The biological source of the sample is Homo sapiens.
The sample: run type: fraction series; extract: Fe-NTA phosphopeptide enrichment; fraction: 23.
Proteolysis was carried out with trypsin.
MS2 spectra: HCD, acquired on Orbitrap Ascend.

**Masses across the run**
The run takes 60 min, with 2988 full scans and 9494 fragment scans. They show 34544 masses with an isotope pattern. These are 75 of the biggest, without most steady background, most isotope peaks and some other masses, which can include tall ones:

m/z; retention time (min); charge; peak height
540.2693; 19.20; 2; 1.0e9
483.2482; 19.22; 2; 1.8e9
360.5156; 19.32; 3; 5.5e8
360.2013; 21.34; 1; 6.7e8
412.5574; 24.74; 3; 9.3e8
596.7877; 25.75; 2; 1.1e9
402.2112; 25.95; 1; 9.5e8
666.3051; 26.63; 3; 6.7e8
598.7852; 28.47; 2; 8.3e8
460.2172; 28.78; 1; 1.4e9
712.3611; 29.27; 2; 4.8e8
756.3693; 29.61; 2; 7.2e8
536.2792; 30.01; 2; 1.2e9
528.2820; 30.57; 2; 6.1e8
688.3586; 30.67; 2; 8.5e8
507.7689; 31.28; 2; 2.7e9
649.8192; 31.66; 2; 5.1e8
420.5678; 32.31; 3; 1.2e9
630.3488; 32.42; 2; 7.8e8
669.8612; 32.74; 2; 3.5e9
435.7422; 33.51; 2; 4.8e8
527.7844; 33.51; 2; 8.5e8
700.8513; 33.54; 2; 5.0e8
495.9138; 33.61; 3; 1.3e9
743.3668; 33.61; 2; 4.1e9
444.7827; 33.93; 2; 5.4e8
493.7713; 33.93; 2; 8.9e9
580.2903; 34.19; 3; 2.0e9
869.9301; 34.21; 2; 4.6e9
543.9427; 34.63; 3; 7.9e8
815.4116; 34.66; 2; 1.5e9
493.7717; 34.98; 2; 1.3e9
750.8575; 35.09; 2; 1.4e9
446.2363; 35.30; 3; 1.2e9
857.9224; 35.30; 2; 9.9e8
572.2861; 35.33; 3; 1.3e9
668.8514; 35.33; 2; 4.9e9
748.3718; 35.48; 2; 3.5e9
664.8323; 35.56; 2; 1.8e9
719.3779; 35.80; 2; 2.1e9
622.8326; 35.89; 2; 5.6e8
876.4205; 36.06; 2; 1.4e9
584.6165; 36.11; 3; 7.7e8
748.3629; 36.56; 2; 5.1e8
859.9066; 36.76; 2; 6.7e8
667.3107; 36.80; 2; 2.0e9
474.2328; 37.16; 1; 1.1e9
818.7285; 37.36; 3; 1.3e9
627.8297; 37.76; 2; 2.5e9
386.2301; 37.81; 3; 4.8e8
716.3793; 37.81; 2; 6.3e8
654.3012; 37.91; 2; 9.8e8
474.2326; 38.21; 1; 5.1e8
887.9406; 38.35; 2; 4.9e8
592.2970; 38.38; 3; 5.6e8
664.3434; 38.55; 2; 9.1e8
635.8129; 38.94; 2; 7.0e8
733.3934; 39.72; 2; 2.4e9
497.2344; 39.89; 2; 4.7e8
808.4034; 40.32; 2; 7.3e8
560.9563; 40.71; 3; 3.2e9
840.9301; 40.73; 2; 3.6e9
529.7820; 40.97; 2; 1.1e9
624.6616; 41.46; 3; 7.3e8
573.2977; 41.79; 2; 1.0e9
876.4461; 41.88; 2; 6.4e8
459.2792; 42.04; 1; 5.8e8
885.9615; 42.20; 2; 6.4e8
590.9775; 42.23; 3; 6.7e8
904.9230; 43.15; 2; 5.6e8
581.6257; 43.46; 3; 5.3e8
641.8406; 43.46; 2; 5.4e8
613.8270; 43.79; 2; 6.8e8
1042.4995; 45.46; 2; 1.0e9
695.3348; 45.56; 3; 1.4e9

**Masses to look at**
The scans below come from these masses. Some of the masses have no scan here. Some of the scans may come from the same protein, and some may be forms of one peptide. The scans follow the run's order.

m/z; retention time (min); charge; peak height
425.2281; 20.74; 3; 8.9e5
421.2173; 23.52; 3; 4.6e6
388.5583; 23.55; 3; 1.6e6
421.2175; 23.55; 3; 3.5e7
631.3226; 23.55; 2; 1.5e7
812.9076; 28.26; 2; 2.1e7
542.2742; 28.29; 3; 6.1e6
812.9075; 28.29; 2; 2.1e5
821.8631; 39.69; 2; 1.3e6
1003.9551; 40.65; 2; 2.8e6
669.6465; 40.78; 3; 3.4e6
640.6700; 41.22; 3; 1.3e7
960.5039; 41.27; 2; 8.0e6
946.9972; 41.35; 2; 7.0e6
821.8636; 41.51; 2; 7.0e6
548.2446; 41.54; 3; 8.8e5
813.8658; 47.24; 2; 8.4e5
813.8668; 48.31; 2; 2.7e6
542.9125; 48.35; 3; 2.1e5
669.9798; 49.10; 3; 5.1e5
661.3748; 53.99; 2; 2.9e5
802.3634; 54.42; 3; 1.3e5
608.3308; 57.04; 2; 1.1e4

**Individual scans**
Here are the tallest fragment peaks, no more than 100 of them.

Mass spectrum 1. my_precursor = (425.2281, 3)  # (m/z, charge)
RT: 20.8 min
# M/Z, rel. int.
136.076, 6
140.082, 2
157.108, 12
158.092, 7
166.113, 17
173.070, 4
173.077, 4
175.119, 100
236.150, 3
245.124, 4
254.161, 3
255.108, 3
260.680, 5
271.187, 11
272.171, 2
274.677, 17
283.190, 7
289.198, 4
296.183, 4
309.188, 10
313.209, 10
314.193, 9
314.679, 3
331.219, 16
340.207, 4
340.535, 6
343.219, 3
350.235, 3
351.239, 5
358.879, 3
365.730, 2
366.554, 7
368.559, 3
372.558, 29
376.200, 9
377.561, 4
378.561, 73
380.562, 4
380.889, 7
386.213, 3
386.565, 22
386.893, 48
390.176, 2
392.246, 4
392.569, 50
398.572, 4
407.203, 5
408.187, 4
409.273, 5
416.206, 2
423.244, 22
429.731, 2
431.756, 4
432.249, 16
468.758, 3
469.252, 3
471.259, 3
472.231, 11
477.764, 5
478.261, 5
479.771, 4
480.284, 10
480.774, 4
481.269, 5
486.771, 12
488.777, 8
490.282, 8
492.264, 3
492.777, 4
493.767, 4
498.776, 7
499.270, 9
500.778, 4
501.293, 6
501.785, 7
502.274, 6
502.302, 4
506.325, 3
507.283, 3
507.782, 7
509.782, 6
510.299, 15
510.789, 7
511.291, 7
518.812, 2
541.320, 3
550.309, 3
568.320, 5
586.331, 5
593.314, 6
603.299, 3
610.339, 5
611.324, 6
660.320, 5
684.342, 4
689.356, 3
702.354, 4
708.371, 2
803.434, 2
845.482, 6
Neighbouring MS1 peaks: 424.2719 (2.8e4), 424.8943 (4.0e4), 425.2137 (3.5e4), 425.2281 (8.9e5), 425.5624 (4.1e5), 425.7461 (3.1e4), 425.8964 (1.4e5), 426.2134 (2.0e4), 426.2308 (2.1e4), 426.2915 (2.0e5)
Candidate: [+304.2071]-SRS[+79.9663]LDRR
Assignment confidence: very strong
From: Rho GTPase-activating protein 12 (ARHGAP12, Q8IWW6) (or a close relative)
Fragment ions: 157.108 [y1-H2O]; 158.092 [y1-NH3]; 166.113 [y2^2]; 175.119 [y1]; 274.677 [b2^2]; 309.188 [b3-H3PO4^2]; 313.209 [y2-H2O]; 314.193 [y2-NH3]; 314.679 [y5-H3PO4^2]; 331.219 [y2]; 365.730 [b4-H3PO4^2]; 392.246 [b1]; 392.569 [p-H3PO4^3]; 423.244 [b5-H3PO4^2]; 472.231 [b5^2]; 501.293 [b6-H3PO4^2]; 541.320 [y4-H2O]; 845.482 [b5-H3PO4]

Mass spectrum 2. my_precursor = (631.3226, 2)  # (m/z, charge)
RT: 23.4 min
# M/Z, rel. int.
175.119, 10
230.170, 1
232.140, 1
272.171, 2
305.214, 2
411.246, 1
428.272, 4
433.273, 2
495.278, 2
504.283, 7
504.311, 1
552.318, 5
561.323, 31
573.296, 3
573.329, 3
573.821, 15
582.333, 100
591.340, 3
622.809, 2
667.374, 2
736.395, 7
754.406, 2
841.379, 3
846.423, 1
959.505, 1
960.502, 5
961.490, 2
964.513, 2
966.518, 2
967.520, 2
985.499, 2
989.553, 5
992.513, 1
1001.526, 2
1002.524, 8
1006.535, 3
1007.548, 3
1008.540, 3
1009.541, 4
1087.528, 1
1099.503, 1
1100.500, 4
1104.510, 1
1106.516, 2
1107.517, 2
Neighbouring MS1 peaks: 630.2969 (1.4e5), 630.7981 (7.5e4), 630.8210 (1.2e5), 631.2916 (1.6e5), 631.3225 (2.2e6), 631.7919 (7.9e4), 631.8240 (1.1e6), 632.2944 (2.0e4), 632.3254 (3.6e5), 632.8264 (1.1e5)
Candidate: [+304.2071]-QAYS[+79.9663]PRR
Assignment confidence: very strong
From: Thyroid hormone receptor-associated protein 3 (THRAP3, Q9Y2W1)
Fragment ions: 175.119 [y1]; 305.214 [whole tag]; 411.246 [y3-NH3]; 428.272 [y3]; 433.273 [b1]; 495.278 [b6-H3PO4^2]; 504.311 [b2]; 582.333 [p-H3PO4^2]; 622.809 [p-NH3^2]; 667.374 [b3]; 736.395 [b4-H3PO4]; 989.553 [b6-H3PO4]; 1087.528 [b6]

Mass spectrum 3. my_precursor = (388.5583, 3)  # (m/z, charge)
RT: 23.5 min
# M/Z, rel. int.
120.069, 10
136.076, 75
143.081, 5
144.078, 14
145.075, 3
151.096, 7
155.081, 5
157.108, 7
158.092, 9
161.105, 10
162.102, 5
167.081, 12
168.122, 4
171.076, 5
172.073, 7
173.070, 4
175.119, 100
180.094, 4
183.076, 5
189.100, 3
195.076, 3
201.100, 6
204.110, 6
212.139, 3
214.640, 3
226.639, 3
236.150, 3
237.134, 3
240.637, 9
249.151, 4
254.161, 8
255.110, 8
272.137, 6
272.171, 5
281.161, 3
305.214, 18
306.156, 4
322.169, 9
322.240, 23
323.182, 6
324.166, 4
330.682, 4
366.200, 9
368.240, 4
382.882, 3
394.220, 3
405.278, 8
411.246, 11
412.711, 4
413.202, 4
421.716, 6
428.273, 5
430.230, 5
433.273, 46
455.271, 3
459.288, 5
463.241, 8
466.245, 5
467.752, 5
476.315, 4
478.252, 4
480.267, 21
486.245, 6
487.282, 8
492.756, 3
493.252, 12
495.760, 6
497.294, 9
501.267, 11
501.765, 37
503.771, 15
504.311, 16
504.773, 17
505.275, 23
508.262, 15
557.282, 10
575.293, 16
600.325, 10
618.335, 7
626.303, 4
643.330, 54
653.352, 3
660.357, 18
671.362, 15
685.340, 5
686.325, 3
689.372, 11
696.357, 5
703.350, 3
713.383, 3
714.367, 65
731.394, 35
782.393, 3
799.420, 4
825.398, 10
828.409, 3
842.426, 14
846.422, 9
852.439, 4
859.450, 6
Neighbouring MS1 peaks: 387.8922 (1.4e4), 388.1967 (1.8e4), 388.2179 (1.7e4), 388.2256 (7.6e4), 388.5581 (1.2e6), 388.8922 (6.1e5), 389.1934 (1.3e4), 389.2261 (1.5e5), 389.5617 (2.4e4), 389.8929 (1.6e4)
Against scan 2, this peptide measures about 97.98 Da lighter. Shared peaks include scan 2's b1, b2, y1 and y3.
Candidate: [+304.2071]-QAYS[-18.0106]PRR
Assignment confidence: strong
From: Thyroid hormone receptor-associated protein 3 (THRAP3, Q9Y2W1)
Fragment ions: 136.076 [immonium Y]; 157.108 [y1-H2O]; 158.092 [y1-NH3]; 167.081 [int(S[-18.0106]P)]; 175.119 [y1]; 214.640 [y3^2]; 240.637 [y4-NH3^2]; 249.151 [y4^2]; 254.161 [int(PR)]; 305.214 [whole tag]; 322.169 [y5-NH3^2]; 323.182 [int(S[-18.0106]PR)]; 330.682 [y5^2]; 366.200 [y6^2]; 382.882 [p-NH3^3]; 405.278 [a1]; 411.246 [y3-NH3]; 428.273 [y3]; 433.273 [b1]; 476.315 [a2]; 480.267 [y4-NH3]; 486.245 [int(YS[-18.0106]PR)]; 487.282 [b2-NH3]; 497.294 [y4]; 504.311 [b2]; 643.330 [y5-NH3]; 660.357 [y5]; 713.383 [y6-H2O]; 714.367 [y6-NH3]; 731.394 [y6]

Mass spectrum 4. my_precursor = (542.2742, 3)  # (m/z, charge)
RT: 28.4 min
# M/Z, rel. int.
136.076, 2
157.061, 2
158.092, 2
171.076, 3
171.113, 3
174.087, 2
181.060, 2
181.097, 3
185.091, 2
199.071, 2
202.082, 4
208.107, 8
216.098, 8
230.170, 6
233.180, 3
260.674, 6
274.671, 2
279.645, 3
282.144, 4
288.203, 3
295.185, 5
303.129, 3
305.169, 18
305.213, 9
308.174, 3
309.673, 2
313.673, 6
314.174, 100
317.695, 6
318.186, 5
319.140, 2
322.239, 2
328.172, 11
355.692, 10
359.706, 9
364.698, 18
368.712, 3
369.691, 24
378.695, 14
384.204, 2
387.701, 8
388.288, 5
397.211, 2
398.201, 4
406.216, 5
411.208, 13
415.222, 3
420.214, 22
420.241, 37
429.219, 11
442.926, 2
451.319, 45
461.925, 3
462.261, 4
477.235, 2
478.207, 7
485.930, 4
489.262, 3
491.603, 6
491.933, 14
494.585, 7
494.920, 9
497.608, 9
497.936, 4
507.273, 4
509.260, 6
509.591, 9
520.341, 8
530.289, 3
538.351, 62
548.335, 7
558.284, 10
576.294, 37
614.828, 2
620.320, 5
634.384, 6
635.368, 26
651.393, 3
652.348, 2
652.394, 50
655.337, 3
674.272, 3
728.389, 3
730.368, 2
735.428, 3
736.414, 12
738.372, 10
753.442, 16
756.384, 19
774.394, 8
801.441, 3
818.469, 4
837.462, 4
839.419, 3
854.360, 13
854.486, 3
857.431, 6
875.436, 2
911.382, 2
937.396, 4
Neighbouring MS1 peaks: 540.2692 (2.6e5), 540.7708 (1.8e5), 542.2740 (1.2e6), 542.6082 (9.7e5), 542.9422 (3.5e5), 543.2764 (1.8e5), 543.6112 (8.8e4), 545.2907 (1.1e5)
Candidate: [+304.2071]-DSS[+79.9663]PTTNSK[+304.2071]
Assignment confidence: very strong
From: Eukaryotic translation initiation factor 4E transporter (EIF4ENIF1, Q9NRA8)
Fragment ions: 260.674 [y2-H2O^2]; 303.129 [int(TNS)]; 305.213 [whole tag]; 317.695 [y3-H2O^2]; 318.186 [y3-NH3^2]; 368.712 [y4-NH3^2]; 420.241 [b1]; 451.319 [y1]; 489.262 [b2-H2O]; 507.273 [b2]; 520.341 [y2-H2O]; 538.351 [y2]; 576.294 [b3-H3PO4]; 634.384 [y3-H2O]; 635.368 [y3-NH3]; 652.394 [y3]; 674.272 [b3]; 735.428 [y4-H2O]; 736.414 [y4-NH3]; 753.442 [y4]; 774.394 [b5-H3PO4]; 837.462 [y5-NH3]; 854.360 [b5-H2O]; 854.486 [y5]; 875.436 [b6-H3PO4]

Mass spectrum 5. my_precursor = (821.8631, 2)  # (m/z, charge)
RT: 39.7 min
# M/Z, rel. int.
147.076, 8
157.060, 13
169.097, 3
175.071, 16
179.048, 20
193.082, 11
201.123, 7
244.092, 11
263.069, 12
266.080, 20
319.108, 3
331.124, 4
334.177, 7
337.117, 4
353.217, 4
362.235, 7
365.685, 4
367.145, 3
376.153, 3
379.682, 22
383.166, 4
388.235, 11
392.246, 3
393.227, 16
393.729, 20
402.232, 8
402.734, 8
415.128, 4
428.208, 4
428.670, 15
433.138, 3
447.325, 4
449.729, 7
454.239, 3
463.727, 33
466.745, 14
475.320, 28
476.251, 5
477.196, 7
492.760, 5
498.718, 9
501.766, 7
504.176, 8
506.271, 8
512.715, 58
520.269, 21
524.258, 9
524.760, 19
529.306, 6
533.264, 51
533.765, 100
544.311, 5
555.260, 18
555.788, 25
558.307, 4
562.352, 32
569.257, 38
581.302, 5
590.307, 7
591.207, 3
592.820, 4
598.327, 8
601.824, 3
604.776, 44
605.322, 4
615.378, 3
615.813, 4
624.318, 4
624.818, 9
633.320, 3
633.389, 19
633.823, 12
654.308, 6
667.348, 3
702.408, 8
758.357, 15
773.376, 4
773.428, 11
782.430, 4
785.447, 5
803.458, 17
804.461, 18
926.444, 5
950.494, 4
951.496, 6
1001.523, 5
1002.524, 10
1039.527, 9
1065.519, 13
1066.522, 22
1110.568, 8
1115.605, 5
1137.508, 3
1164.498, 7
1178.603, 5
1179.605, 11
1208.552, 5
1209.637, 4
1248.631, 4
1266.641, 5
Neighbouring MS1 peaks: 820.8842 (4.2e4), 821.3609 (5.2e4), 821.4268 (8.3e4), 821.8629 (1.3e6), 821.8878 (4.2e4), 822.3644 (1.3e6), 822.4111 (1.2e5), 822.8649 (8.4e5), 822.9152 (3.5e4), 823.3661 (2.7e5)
Candidate: [+304.2071]-GLSAS[+79.9663]TM[+15.9949]DLSSSS
Assignment confidence: moderate
Other possibilities: [+304.2071]-GLSAST[+79.9663]M[+15.9949]DLSSSS (very weak)
From: Kinesin light chain 4 (KLC4, Q9NSK0)
Fragment ions for the leading candidate: 175.071 [y2-H2O]; 193.082 [y2]; 362.235 [b1]; 367.145 [y4]; 447.325 [a2]; 475.320 [b2]; 562.352 [b3]; 615.378 [b4-H2O]; 633.389 [b4]; 702.408 [b5-H3PO4]; 803.458 [b6-H3PO4]; 804.461 [b6-H3PO4 isotope]; 950.494 [b7-H3PO4]; 1065.519 [b8-H3PO4]; 1178.603 [b9-H3PO4]

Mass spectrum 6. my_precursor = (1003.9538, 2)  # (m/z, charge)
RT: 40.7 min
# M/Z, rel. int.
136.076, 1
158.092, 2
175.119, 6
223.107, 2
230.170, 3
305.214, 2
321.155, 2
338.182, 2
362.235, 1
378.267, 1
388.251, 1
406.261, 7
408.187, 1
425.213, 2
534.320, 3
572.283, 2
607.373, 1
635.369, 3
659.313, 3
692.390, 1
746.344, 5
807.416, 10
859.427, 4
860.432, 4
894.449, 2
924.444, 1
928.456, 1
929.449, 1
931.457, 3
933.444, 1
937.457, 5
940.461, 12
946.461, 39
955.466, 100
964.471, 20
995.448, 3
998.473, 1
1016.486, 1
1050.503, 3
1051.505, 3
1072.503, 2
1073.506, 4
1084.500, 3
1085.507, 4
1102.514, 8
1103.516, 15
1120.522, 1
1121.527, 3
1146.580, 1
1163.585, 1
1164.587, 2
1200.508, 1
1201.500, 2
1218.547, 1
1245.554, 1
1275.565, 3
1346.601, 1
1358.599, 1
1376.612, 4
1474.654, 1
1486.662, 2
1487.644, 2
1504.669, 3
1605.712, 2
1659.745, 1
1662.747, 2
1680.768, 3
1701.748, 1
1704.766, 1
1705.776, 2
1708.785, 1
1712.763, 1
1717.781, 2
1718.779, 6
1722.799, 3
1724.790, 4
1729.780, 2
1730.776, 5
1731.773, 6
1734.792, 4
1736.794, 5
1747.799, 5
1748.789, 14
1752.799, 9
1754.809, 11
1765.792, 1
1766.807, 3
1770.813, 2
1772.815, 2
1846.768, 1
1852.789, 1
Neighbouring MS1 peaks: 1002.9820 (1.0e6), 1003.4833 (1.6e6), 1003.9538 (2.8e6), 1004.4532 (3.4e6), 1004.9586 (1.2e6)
Candidate: [+304.2071]-TQTGDSSS[+79.9663]ISSFSYR
Assignment confidence: weak
Other possibilities: [+304.2071]-TQTGDSS[+79.9663]SISSFSYR (weak)
From: GRIP1-associated protein 1 (GRIPAP1, Q4V328)
Fragment ions for the leading candidate: 136.076 [immonium Y]; 158.092 [y1-NH3]; 175.119 [y1]; 305.214 [whole tag]; 321.155 [y2-NH3]; 338.182 [y2]; 378.267 [a1]; 406.261 [b1]; 408.187 [y3-NH3]; 425.213 [y3]; 534.320 [b2]; 572.283 [y4]; 607.373 [a3]; 635.369 [b3]; 659.313 [y5]; 692.390 [b4]; 746.344 [y6]; 807.416 [b5]; 859.427 [y7]; 860.432 [y7 isotope]; 894.449 [b6]; 928.456 [y8-H3PO4]; 995.448 [p-NH3^2]; 1050.503 [b8-H3PO4]; 1051.505 [b8-H3PO4 isotope]; 1102.514 [y10-H3PO4]; 1163.585 [b9-H3PO4]

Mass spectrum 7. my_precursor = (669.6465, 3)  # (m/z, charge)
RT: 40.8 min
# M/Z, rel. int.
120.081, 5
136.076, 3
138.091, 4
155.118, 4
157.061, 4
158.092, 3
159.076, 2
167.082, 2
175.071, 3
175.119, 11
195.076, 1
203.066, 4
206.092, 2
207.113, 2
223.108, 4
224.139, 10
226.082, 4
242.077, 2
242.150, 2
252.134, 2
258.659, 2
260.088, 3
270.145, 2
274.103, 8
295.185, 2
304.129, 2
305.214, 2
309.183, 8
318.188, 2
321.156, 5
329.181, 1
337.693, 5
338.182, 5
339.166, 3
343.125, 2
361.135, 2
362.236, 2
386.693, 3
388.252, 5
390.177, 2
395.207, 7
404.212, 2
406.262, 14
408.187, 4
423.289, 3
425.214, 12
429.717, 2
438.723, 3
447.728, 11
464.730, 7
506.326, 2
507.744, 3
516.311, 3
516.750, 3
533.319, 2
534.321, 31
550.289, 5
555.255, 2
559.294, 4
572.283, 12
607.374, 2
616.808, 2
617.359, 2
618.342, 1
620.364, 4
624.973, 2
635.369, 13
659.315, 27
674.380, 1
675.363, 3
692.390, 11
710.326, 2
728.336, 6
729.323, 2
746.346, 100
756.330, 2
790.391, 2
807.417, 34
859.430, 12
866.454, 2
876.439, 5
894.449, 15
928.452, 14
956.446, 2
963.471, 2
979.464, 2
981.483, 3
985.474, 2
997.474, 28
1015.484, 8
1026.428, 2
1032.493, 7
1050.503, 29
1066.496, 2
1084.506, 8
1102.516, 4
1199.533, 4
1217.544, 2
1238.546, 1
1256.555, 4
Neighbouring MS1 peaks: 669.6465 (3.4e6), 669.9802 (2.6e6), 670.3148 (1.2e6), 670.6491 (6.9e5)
Candidate: [+304.2071]-TQTGDSSS[+79.9663]ISSFSYR
Assignment confidence: strong
From: GRIP1-associated protein 1 (GRIPAP1, Q4V328)
Fragment ions: 120.081 [immonium F]; 136.076 [immonium Y]; 157.061 [int(SS-H2O)]; 158.092 [y1-NH3]; 159.076 [int(TG)]; 175.071 [int(SS)]; 175.119 [y1]; 203.066 [int(DS)]; 242.077 [int(GDS-H2O)]; 260.088 [int(GDS)]; 274.103 [int(TGD)]; 305.214 [whole tag]; 321.156 [y2-NH3]; 338.182 [y2]; 361.135 [int(TGDS)]; 406.262 [b1]; 408.187 [y3-NH3]; 425.214 [y3]; 464.730 [y8-H3PO4^2]; 506.326 [a2]; 516.311 [b2-H2O]; 534.321 [b2]; 555.255 [y4-NH3]; 572.283 [y4]; 607.374 [a3]; 617.359 [b3-H2O]; 618.342 [b3-NH3]; 635.369 [b3]; 659.315 [y5]; 674.380 [b4-H2O]; 675.363 [b4-NH3]; 692.390 [b4]; 728.336 [y6-H2O]; 729.323 [y6-NH3]; 746.346 [y6]; 790.391 [b5-NH3]; 807.417 [b5]; 859.430 [y7]; 866.454 [a6]; 876.439 [b6-H2O]; 894.449 [b6]; 928.452 [y8-H3PO4]; 963.471 [b7-H2O]; 981.483 [b7]; 1015.484 [y9-H3PO4]; 1026.428 [y8]; 1050.503 [b8-H3PO4]; 1102.516 [y10-H3PO4]; 1217.544 [y11-H3PO4]

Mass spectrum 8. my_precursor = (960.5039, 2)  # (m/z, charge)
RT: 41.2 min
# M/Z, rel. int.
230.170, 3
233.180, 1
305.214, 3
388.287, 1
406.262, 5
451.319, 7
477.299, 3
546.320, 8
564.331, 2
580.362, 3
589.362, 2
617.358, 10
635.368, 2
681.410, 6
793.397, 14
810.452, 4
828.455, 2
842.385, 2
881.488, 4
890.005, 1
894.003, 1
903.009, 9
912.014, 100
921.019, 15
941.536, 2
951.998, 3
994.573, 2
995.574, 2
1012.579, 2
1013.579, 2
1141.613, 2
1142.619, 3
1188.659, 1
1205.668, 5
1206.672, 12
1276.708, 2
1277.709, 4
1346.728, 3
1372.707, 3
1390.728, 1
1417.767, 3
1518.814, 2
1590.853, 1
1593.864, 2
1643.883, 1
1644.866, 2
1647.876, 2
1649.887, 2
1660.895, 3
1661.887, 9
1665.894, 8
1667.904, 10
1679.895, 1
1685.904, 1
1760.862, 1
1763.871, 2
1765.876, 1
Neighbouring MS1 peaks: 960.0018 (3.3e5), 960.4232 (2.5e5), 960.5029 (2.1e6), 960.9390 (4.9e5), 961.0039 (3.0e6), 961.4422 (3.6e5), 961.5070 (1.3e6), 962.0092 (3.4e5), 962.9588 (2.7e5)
Candidate: [+304.2071]-TAS[+79.9663]APNLAETEK[+304.2071]
Assignment confidence: very strong
From: Liprin-beta-1 (PPFIBP1, Q86W92)
Fragment ions: 305.214 [whole tag]; 406.262 [b1]; 451.319 [y1]; 477.299 [b2]; 546.320 [b3-H3PO4]; 580.362 [y2]; 617.358 [b4-H3PO4]; 681.410 [y3]; 810.452 [y4]; 828.455 [b6-H3PO4]; 881.488 [y5]; 941.536 [b7-H3PO4]; 994.573 [y6]; 1012.579 [b8-H3PO4]; 1141.613 [b9-H3PO4]; 1205.668 [y8]; 1276.708 [y9]

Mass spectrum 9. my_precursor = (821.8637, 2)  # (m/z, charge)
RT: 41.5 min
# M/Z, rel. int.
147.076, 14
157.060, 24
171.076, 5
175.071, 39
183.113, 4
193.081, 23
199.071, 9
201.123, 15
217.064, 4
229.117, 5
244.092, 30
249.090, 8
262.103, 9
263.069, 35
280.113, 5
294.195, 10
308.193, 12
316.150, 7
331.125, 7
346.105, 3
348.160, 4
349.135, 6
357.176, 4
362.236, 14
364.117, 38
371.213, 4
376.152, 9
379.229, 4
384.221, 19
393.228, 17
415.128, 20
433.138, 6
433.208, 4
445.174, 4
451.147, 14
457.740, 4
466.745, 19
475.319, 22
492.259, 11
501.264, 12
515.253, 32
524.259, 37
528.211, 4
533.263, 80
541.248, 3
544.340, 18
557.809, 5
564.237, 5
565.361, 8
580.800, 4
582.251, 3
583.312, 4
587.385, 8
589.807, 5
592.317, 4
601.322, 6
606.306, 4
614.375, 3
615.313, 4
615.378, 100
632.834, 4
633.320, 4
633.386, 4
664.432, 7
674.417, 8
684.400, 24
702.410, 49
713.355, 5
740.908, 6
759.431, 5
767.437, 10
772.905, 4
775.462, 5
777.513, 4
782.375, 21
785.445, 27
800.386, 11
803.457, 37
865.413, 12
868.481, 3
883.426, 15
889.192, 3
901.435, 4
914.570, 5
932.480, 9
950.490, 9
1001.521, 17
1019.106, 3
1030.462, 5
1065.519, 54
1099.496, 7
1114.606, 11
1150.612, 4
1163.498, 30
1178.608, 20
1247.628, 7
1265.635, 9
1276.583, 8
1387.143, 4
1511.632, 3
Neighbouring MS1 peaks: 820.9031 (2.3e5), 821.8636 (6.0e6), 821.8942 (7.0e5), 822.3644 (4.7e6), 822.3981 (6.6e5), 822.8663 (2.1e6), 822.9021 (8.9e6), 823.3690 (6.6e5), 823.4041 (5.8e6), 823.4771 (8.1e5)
Candidate: [+304.2071]-GLS[+79.9663]ASTM[+15.9949]DLSSSS
Assignment confidence: very strong
From: Kinesin light chain 4 (KLC4, Q9NSK0)
Fragment ions: 175.071 [y2-H2O]; 193.081 [y2]; 262.103 [y3-H2O]; 280.113 [y3]; 316.150 [int(DLS)]; 346.105 [int(TM[+15.9949]D-H2O)]; 349.135 [y4-H2O]; 362.236 [b1]; 364.117 [int(TM[+15.9949]D)]; 376.152 [int(M[+15.9949]DL)]; 451.147 [int(STM[+15.9949]D)]; 475.319 [b2]; 544.340 [b3-H3PO4]; 615.378 [b4-H3PO4]; 702.410 [b5-H3PO4]; 713.355 [b4]; 782.375 [b5-H2O]; 800.386 [b5]; 803.457 [b6-H3PO4]; 883.426 [b6-H2O]; 901.435 [b6]; 950.490 [b7-H3PO4]; 1030.462 [b7-H2O]; 1065.519 [b8-H3PO4]; 1099.496 [b8-CH4SO]; 1163.498 [b8]; 1178.608 [b9-H3PO4]; 1265.635 [b10-H3PO4]; 1276.583 [b9]

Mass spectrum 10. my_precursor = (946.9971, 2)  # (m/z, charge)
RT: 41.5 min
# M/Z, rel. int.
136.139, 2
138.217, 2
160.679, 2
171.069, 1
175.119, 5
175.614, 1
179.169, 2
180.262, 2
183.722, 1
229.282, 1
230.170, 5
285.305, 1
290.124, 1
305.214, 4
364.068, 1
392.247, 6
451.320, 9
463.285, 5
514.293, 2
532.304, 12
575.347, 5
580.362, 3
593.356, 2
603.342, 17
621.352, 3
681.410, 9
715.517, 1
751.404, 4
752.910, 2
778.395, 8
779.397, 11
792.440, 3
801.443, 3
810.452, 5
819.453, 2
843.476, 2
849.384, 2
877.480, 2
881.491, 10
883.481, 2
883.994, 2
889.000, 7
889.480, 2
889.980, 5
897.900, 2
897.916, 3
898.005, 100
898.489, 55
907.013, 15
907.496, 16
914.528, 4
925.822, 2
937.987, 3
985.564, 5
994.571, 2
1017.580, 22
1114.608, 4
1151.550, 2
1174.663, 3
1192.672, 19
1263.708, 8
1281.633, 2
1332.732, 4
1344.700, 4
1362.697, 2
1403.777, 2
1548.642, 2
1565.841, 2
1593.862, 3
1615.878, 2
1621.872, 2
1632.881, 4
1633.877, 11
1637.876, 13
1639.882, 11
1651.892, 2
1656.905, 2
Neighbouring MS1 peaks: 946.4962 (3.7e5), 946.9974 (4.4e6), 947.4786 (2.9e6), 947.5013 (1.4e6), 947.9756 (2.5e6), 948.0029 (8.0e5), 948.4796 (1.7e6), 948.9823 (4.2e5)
Candidate: [+304.2071]-SAS[+79.9663]APTLAETEK[+304.2071]
Assignment confidence: very strong
From: a variant or close relative of Liprin-beta-1 (PPFIBP1, Q86W92)
Fragment ions: 305.214 [whole tag]; 392.247 [b1]; 451.320 [y1]; 463.285 [b2]; 532.304 [b3-H3PO4]; 580.362 [y2]; 603.342 [b4-H3PO4]; 681.410 [y3]; 792.440 [y4-H2O]; 801.443 [b6-H3PO4]; 810.452 [y4]; 881.491 [y5]; 898.005 [p-H3PO4^2]; 914.528 [b7-H3PO4]; 937.987 [p-H2O^2]; 985.564 [b8-H3PO4]; 994.571 [y6]; 1114.608 [b9-H3PO4]; 1174.663 [y8-H2O]; 1192.672 [y8]; 1263.708 [y9]; 1332.732 [y10-H3PO4]; 1344.700 [b11-H3PO4]; 1403.777 [y11-H3PO4]

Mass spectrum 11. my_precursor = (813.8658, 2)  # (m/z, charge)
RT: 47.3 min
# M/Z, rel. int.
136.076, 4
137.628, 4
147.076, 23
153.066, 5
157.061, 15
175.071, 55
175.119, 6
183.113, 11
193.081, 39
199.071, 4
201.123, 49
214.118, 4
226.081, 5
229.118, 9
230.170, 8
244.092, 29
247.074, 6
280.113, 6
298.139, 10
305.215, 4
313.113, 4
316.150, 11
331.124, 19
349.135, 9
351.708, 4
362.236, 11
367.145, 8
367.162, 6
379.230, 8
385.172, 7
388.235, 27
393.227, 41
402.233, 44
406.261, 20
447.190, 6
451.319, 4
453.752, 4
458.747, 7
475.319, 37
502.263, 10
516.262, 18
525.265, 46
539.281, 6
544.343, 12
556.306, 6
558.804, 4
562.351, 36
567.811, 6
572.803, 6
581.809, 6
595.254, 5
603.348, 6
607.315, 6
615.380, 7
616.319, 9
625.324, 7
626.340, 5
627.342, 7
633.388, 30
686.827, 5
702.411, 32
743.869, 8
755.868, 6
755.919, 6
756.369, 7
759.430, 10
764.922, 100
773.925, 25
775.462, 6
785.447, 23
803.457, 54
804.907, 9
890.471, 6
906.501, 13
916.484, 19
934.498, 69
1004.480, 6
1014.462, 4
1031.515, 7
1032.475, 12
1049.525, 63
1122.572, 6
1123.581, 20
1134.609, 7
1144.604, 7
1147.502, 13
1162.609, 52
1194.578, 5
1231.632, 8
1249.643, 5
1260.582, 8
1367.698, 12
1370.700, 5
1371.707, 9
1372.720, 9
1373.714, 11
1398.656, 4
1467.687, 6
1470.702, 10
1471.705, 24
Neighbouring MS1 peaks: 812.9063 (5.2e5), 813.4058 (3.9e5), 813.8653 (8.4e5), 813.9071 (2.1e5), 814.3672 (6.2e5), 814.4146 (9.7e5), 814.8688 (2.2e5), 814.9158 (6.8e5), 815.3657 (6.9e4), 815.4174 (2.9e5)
Compared with scan 9, this peptide measures about 16.00 Da lighter. The peaks in common include that scan's b1, b2, y2 and y3. Shifted by that mass: that scan's b8 to 1147.502, b9 to 1260.582.
Candidate: [+304.2071]-GLSAS[+79.9663]TMDLSSSS
Assignment confidence: strong
From: Kinesin light chain 4 (KLC4, Q9NSK0)
Fragment ions: 175.071 [y2-H2O]; 193.081 [y2]; 280.113 [y3]; 298.139 [int(DLS-H2O)]; 305.215 [whole tag]; 316.150 [int(DLS)]; 349.135 [y4-H2O]; 362.236 [b1]; 367.145 [y4]; 447.190 [int(MDLS)]; 475.319 [b2]; 544.343 [b3-H2O]; 562.351 [b3]; 595.254 [y6]; 615.380 [b4-H2O]; 633.388 [b4]; 702.411 [b5-H3PO4]; 803.457 [b6-H3PO4]; 934.498 [b7-H3PO4]; 1004.480 [a7]; 1014.462 [b7-H2O]; 1032.475 [b7]; 1049.525 [b8-H3PO4]; 1147.502 [b8]; 1162.609 [b9-H3PO4]; 1249.643 [b10-H3PO4]; 1260.582 [b9]

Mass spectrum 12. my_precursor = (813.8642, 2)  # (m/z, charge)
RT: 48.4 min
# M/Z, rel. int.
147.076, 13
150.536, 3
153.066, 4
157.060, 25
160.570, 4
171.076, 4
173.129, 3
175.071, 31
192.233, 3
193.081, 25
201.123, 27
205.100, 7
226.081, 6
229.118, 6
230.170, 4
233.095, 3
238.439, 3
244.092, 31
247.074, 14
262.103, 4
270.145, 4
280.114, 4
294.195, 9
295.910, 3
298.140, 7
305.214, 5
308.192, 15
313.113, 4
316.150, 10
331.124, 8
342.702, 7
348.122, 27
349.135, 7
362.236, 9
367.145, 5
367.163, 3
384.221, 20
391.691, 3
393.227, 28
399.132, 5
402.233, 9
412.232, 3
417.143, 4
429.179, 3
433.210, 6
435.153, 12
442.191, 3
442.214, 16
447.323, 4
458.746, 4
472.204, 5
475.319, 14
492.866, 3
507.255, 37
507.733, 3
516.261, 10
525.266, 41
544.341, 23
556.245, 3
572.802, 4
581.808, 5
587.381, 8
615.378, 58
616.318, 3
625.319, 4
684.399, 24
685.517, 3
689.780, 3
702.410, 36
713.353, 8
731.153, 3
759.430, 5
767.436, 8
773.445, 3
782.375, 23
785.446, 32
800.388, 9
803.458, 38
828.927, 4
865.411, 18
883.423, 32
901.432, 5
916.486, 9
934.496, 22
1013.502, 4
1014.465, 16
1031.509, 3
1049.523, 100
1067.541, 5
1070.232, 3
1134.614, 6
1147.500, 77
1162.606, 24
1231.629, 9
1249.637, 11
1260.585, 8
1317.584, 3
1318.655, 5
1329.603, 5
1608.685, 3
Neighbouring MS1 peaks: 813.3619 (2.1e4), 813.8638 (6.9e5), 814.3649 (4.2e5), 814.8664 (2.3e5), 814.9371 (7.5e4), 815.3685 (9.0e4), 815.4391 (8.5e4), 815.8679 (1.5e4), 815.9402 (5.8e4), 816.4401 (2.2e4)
The same precursor as scan 11. A modification may sit on another residue here, which would move the fragments between the two sites. Recurring here: that scan's b1, b2, b8, b9, y2, y3 and y4.
Candidate: [+304.2071]-GLS[+79.9663]ASTMDLSSSS
Assignment confidence: very strong
From: Kinesin light chain 4 (KLC4, Q9NSK0)
Fragment ions: 173.129 [int(LS-CO)]; 175.071 [y2-H2O]; 193.081 [y2]; 201.123 [int(LS)]; 205.100 [int(TM-CO)]; 229.118 [int(DL)]; 233.095 [int(TM)]; 247.074 [int(MD)]; 262.103 [y3-H2O]; 280.114 [y3]; 298.140 [int(DLS-H2O)]; 305.214 [whole tag]; 316.150 [int(DLS)]; 348.122 [int(TMD)]; 349.135 [y4-H2O]; 362.236 [b1]; 367.145 [y4]; 435.153 [int(STMD)]; 447.323 [a2]; 475.319 [b2]; 544.341 [b3-H3PO4]; 615.378 [b4-H3PO4]; 702.410 [b5-H3PO4]; 713.353 [b4]; 782.375 [b5-H2O]; 800.388 [b5]; 803.458 [b6-H3PO4]; 883.423 [b6-H2O]; 901.432 [b6]; 934.496 [b7-H3PO4]; 1014.465 [b7-H2O]; 1049.523 [b8-H3PO4]; 1147.500 [b8]; 1162.606 [b9-H3PO4]; 1249.637 [b10-H3PO4]; 1260.585 [b9]; 1329.603 [b10-H2O]

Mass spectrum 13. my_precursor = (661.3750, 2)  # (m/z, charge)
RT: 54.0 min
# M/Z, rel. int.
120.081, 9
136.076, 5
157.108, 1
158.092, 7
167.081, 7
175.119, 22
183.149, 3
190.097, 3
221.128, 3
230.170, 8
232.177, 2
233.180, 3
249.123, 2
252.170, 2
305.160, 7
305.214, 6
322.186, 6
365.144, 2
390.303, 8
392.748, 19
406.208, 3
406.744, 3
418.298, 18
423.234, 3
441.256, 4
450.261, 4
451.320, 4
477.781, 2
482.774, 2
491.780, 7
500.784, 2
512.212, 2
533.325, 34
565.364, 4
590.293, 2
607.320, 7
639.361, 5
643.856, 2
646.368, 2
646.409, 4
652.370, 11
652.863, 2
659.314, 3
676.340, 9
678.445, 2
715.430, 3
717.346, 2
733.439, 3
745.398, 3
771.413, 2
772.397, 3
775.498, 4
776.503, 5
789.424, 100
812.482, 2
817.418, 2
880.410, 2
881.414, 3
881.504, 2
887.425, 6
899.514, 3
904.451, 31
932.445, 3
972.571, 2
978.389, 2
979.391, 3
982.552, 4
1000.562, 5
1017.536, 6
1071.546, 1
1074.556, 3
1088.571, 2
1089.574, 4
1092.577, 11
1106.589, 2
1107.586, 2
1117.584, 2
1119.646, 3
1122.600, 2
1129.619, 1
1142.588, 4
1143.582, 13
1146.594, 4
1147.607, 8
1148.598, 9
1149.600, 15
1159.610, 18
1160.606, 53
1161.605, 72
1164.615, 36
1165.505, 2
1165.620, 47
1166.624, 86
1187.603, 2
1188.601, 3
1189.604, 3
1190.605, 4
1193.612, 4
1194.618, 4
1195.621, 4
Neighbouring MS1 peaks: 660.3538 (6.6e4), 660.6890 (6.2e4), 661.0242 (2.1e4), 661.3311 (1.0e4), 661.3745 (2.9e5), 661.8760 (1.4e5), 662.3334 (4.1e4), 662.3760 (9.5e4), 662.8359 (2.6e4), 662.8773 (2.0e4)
Candidate: [+304.2071]-IDIS[-18.0106]PSTFR
Assignment confidence: strong
From: Thyroid hormone receptor-associated protein 3 (THRAP3, Q9Y2W1)
Fragment ions: 120.081 [immonium F]; 157.108 [y1-H2O]; 158.092 [y1-NH3]; 175.119 [y1]; 305.160 [y2-NH3]; 305.214 [whole tag]; 322.186 [y2]; 390.303 [a1]; 406.208 [y3-NH3]; 418.298 [b1]; 423.234 [y3]; 533.325 [b2]; 590.293 [y5-NH3]; 607.320 [y5]; 646.409 [b3]; 652.370 [p-H2O^2]; 652.863 [p-NH3^2]; 659.314 [y6-NH3]; 676.340 [y6]; 715.430 [b4]; 771.413 [y7-H2O]; 772.397 [y7-NH3]; 789.424 [y7]; 812.482 [b5]; 881.504 [b6-H2O]; 887.425 [y8-NH3]; 899.514 [b6]; 904.451 [y8]; 972.571 [a7]; 982.552 [b7-H2O]; 1000.562 [b7]; 1129.619 [b8-H2O]

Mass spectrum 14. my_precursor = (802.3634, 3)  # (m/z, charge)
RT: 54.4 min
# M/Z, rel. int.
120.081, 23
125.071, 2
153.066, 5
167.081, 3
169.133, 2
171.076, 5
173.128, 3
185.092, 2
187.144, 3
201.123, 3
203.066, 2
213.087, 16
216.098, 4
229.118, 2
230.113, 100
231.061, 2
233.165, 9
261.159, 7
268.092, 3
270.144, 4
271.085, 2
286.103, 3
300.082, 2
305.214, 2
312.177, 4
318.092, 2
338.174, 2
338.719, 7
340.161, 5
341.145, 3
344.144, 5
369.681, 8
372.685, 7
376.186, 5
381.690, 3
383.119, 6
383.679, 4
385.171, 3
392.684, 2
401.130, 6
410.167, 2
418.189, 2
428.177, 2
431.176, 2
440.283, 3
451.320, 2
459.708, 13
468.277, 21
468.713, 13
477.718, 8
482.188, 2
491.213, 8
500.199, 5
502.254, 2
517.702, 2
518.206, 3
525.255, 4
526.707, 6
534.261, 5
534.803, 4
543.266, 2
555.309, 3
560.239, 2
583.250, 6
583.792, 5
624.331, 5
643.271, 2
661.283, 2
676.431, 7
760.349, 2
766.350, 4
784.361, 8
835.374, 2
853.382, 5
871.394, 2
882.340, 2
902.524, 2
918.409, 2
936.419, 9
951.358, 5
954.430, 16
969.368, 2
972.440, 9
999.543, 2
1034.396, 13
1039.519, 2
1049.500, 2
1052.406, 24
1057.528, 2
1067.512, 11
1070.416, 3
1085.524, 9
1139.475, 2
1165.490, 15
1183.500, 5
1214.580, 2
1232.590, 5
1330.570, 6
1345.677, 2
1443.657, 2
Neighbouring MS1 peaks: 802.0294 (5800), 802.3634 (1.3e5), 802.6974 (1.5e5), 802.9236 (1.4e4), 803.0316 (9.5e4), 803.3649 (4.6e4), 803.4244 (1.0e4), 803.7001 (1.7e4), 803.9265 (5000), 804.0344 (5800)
Candidate: [+304.2071]-YSS[+79.9663]C[+57.0215]STIFLDDSTVSQPN
Assignment confidence: strong
From: Cyclin-Y (CCNY, Q8ND76) (or a close relative)
Fragment ions: 120.081 [immonium F]; 173.128 [int(TV-CO)]; 201.123 [int(TV)]; 203.066 [int(DS)]; 213.087 [y2-NH3]; 216.098 [int(SQ)]; 229.118 [int(LD)]; 230.113 [y2]; 231.061 [int(DD)]; 233.165 [int(IF-CO)]; 261.159 [int(IF)]; 300.082 [int(DDS-H2O)]; 305.214 [whole tag]; 318.092 [int(DDS)]; 340.161 [y3-H2O]; 341.145 [y3-NH3]; 344.144 [int(LDD)]; 376.186 [int(FLD)]; 428.177 [y4-NH3]; 431.176 [int(LDDS)]; 440.283 [a1]; 468.277 [b1]; 491.213 [int(FLDD)]; 555.309 [b2]; 624.331 [b3-H3PO4]; 784.361 [b4-H3PO4]; 871.394 [b5-H3PO4]; 882.340 [b4]; 951.358 [b5-H2O]; 969.368 [b5]; 972.440 [b6-H3PO4]; 1052.406 [b6-H2O]; 1070.416 [b6]; 1085.524 [b7-H3PO4]; 1165.490 [b7-H2O]; 1183.500 [b7]; 1232.590 [b8-H3PO4]; 1330.570 [b8]; 1345.677 [b9-H3PO4]; 1443.657 [b9]

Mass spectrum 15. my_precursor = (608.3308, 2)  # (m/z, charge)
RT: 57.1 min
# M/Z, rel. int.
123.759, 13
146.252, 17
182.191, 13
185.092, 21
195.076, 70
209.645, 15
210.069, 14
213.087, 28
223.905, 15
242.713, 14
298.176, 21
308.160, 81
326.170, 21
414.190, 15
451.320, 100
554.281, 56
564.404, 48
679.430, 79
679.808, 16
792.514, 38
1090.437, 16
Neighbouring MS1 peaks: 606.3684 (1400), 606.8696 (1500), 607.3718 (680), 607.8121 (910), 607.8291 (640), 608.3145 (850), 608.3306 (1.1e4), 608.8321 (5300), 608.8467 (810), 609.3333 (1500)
Candidate: [+42.0106]-S[+79.9663]TLLDIK[+304.2071]
Assignment confidence: moderate
Other possibilities: [+42.0106]-ST[+79.9663]LLDIK[+304.2071] (very weak)
From: BAI1-associated protein 3 (BAIAP3, O94812)
Fragment ions for the leading candidate: 213.087 [b2-H3PO4]; 326.170 [b3-H3PO4]; 451.320 [y1]; 554.281 [b5-H3PO4]; 564.404 [y2]; 679.430 [y3]; 792.514 [y4]

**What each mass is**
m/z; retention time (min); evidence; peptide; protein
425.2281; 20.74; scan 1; [+304.2071]-SRS[+79.9663]LDRR; ARHGAP12 (or a close relative)
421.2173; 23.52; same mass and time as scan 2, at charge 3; [+304.2071]-QAYS[+79.9663]PRR; THRAP3
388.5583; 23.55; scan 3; [+304.2071]-QAYS[-18.0106]PRR; THRAP3
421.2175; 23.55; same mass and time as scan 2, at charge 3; [+304.2071]-QAYS[+79.9663]PRR; THRAP3
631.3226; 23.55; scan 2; [+304.2071]-QAYS[+79.9663]PRR; THRAP3
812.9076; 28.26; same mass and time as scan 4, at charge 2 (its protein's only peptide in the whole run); [+304.2071]-DSS[+79.9663]PTTNSK[+304.2071]; EIF4ENIF1 (rests on one peptide)
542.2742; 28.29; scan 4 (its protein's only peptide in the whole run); [+304.2071]-DSS[+79.9663]PTTNSK[+304.2071]; EIF4ENIF1 (rests on one peptide)
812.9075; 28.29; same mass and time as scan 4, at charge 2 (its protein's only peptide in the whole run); [+304.2071]-DSS[+79.9663]PTTNSK[+304.2071]; EIF4ENIF1 (rests on one peptide)
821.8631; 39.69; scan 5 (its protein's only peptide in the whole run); [+304.2071]-GLSAS[+79.9663]TM[+15.9949]DLSSSS (site uncertain); KLC4 (rests on one peptide)
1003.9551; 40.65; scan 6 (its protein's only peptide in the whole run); [+304.2071]-TQTGDSSS[+79.9663]ISSFSYR (site uncertain); GRIPAP1 (rests on one peptide)
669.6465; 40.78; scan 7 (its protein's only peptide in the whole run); [+304.2071]-TQTGDSSS[+79.9663]ISSFSYR; GRIPAP1 (rests on one peptide)
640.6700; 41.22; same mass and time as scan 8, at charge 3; [+304.2071]-TAS[+79.9663]APNLAETEK[+304.2071]; PPFIBP1
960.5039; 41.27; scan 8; [+304.2071]-TAS[+79.9663]APNLAETEK[+304.2071]; PPFIBP1
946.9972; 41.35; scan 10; [+304.2071]-SAS[+79.9663]APTLAETEK[+304.2071]; a variant or close relative of PPFIBP1
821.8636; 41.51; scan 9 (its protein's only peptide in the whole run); [+304.2071]-GLS[+79.9663]ASTM[+15.9949]DLSSSS; KLC4 (rests on one peptide)
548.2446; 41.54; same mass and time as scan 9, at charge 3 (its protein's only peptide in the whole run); [+304.2071]-GLS[+79.9663]ASTM[+15.9949]DLSSSS; KLC4 (rests on one peptide)
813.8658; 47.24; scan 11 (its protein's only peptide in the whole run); [+304.2071]-GLSAS[+79.9663]TMDLSSSS; KLC4 (rests on one peptide)
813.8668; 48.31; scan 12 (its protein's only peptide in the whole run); [+304.2071]-GLS[+79.9663]ASTMDLSSSS; KLC4 (rests on one peptide)
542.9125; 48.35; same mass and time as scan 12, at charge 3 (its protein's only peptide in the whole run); [+304.2071]-GLS[+79.9663]ASTMDLSSSS; KLC4 (rests on one peptide)
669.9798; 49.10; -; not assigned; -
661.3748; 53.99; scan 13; [+304.2071]-IDIS[-18.0106]PSTFR; THRAP3
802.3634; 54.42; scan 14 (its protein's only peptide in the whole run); [+304.2071]-YSS[+79.9663]C[+57.0215]STIFLDDSTVSQPN; CCNY (or a close relative) (rests on one peptide)
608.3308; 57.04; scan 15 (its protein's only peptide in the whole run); [+42.0106]-S[+79.9663]TLLDIK[+304.2071] (site uncertain); BAIAP3 (rests on one peptide)

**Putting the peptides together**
- Scans 2, 3 and 13: 2 peptides of Thyroid hormone receptor-associated protein 3 (THRAP3, Q9Y2W1). These scans cover residues 116-122 and 679-687 of its 955 residues.
- Scans 8 and 10: 2 peptides of Liprin-beta-1 (PPFIBP1, Q86W92) or of its close relatives.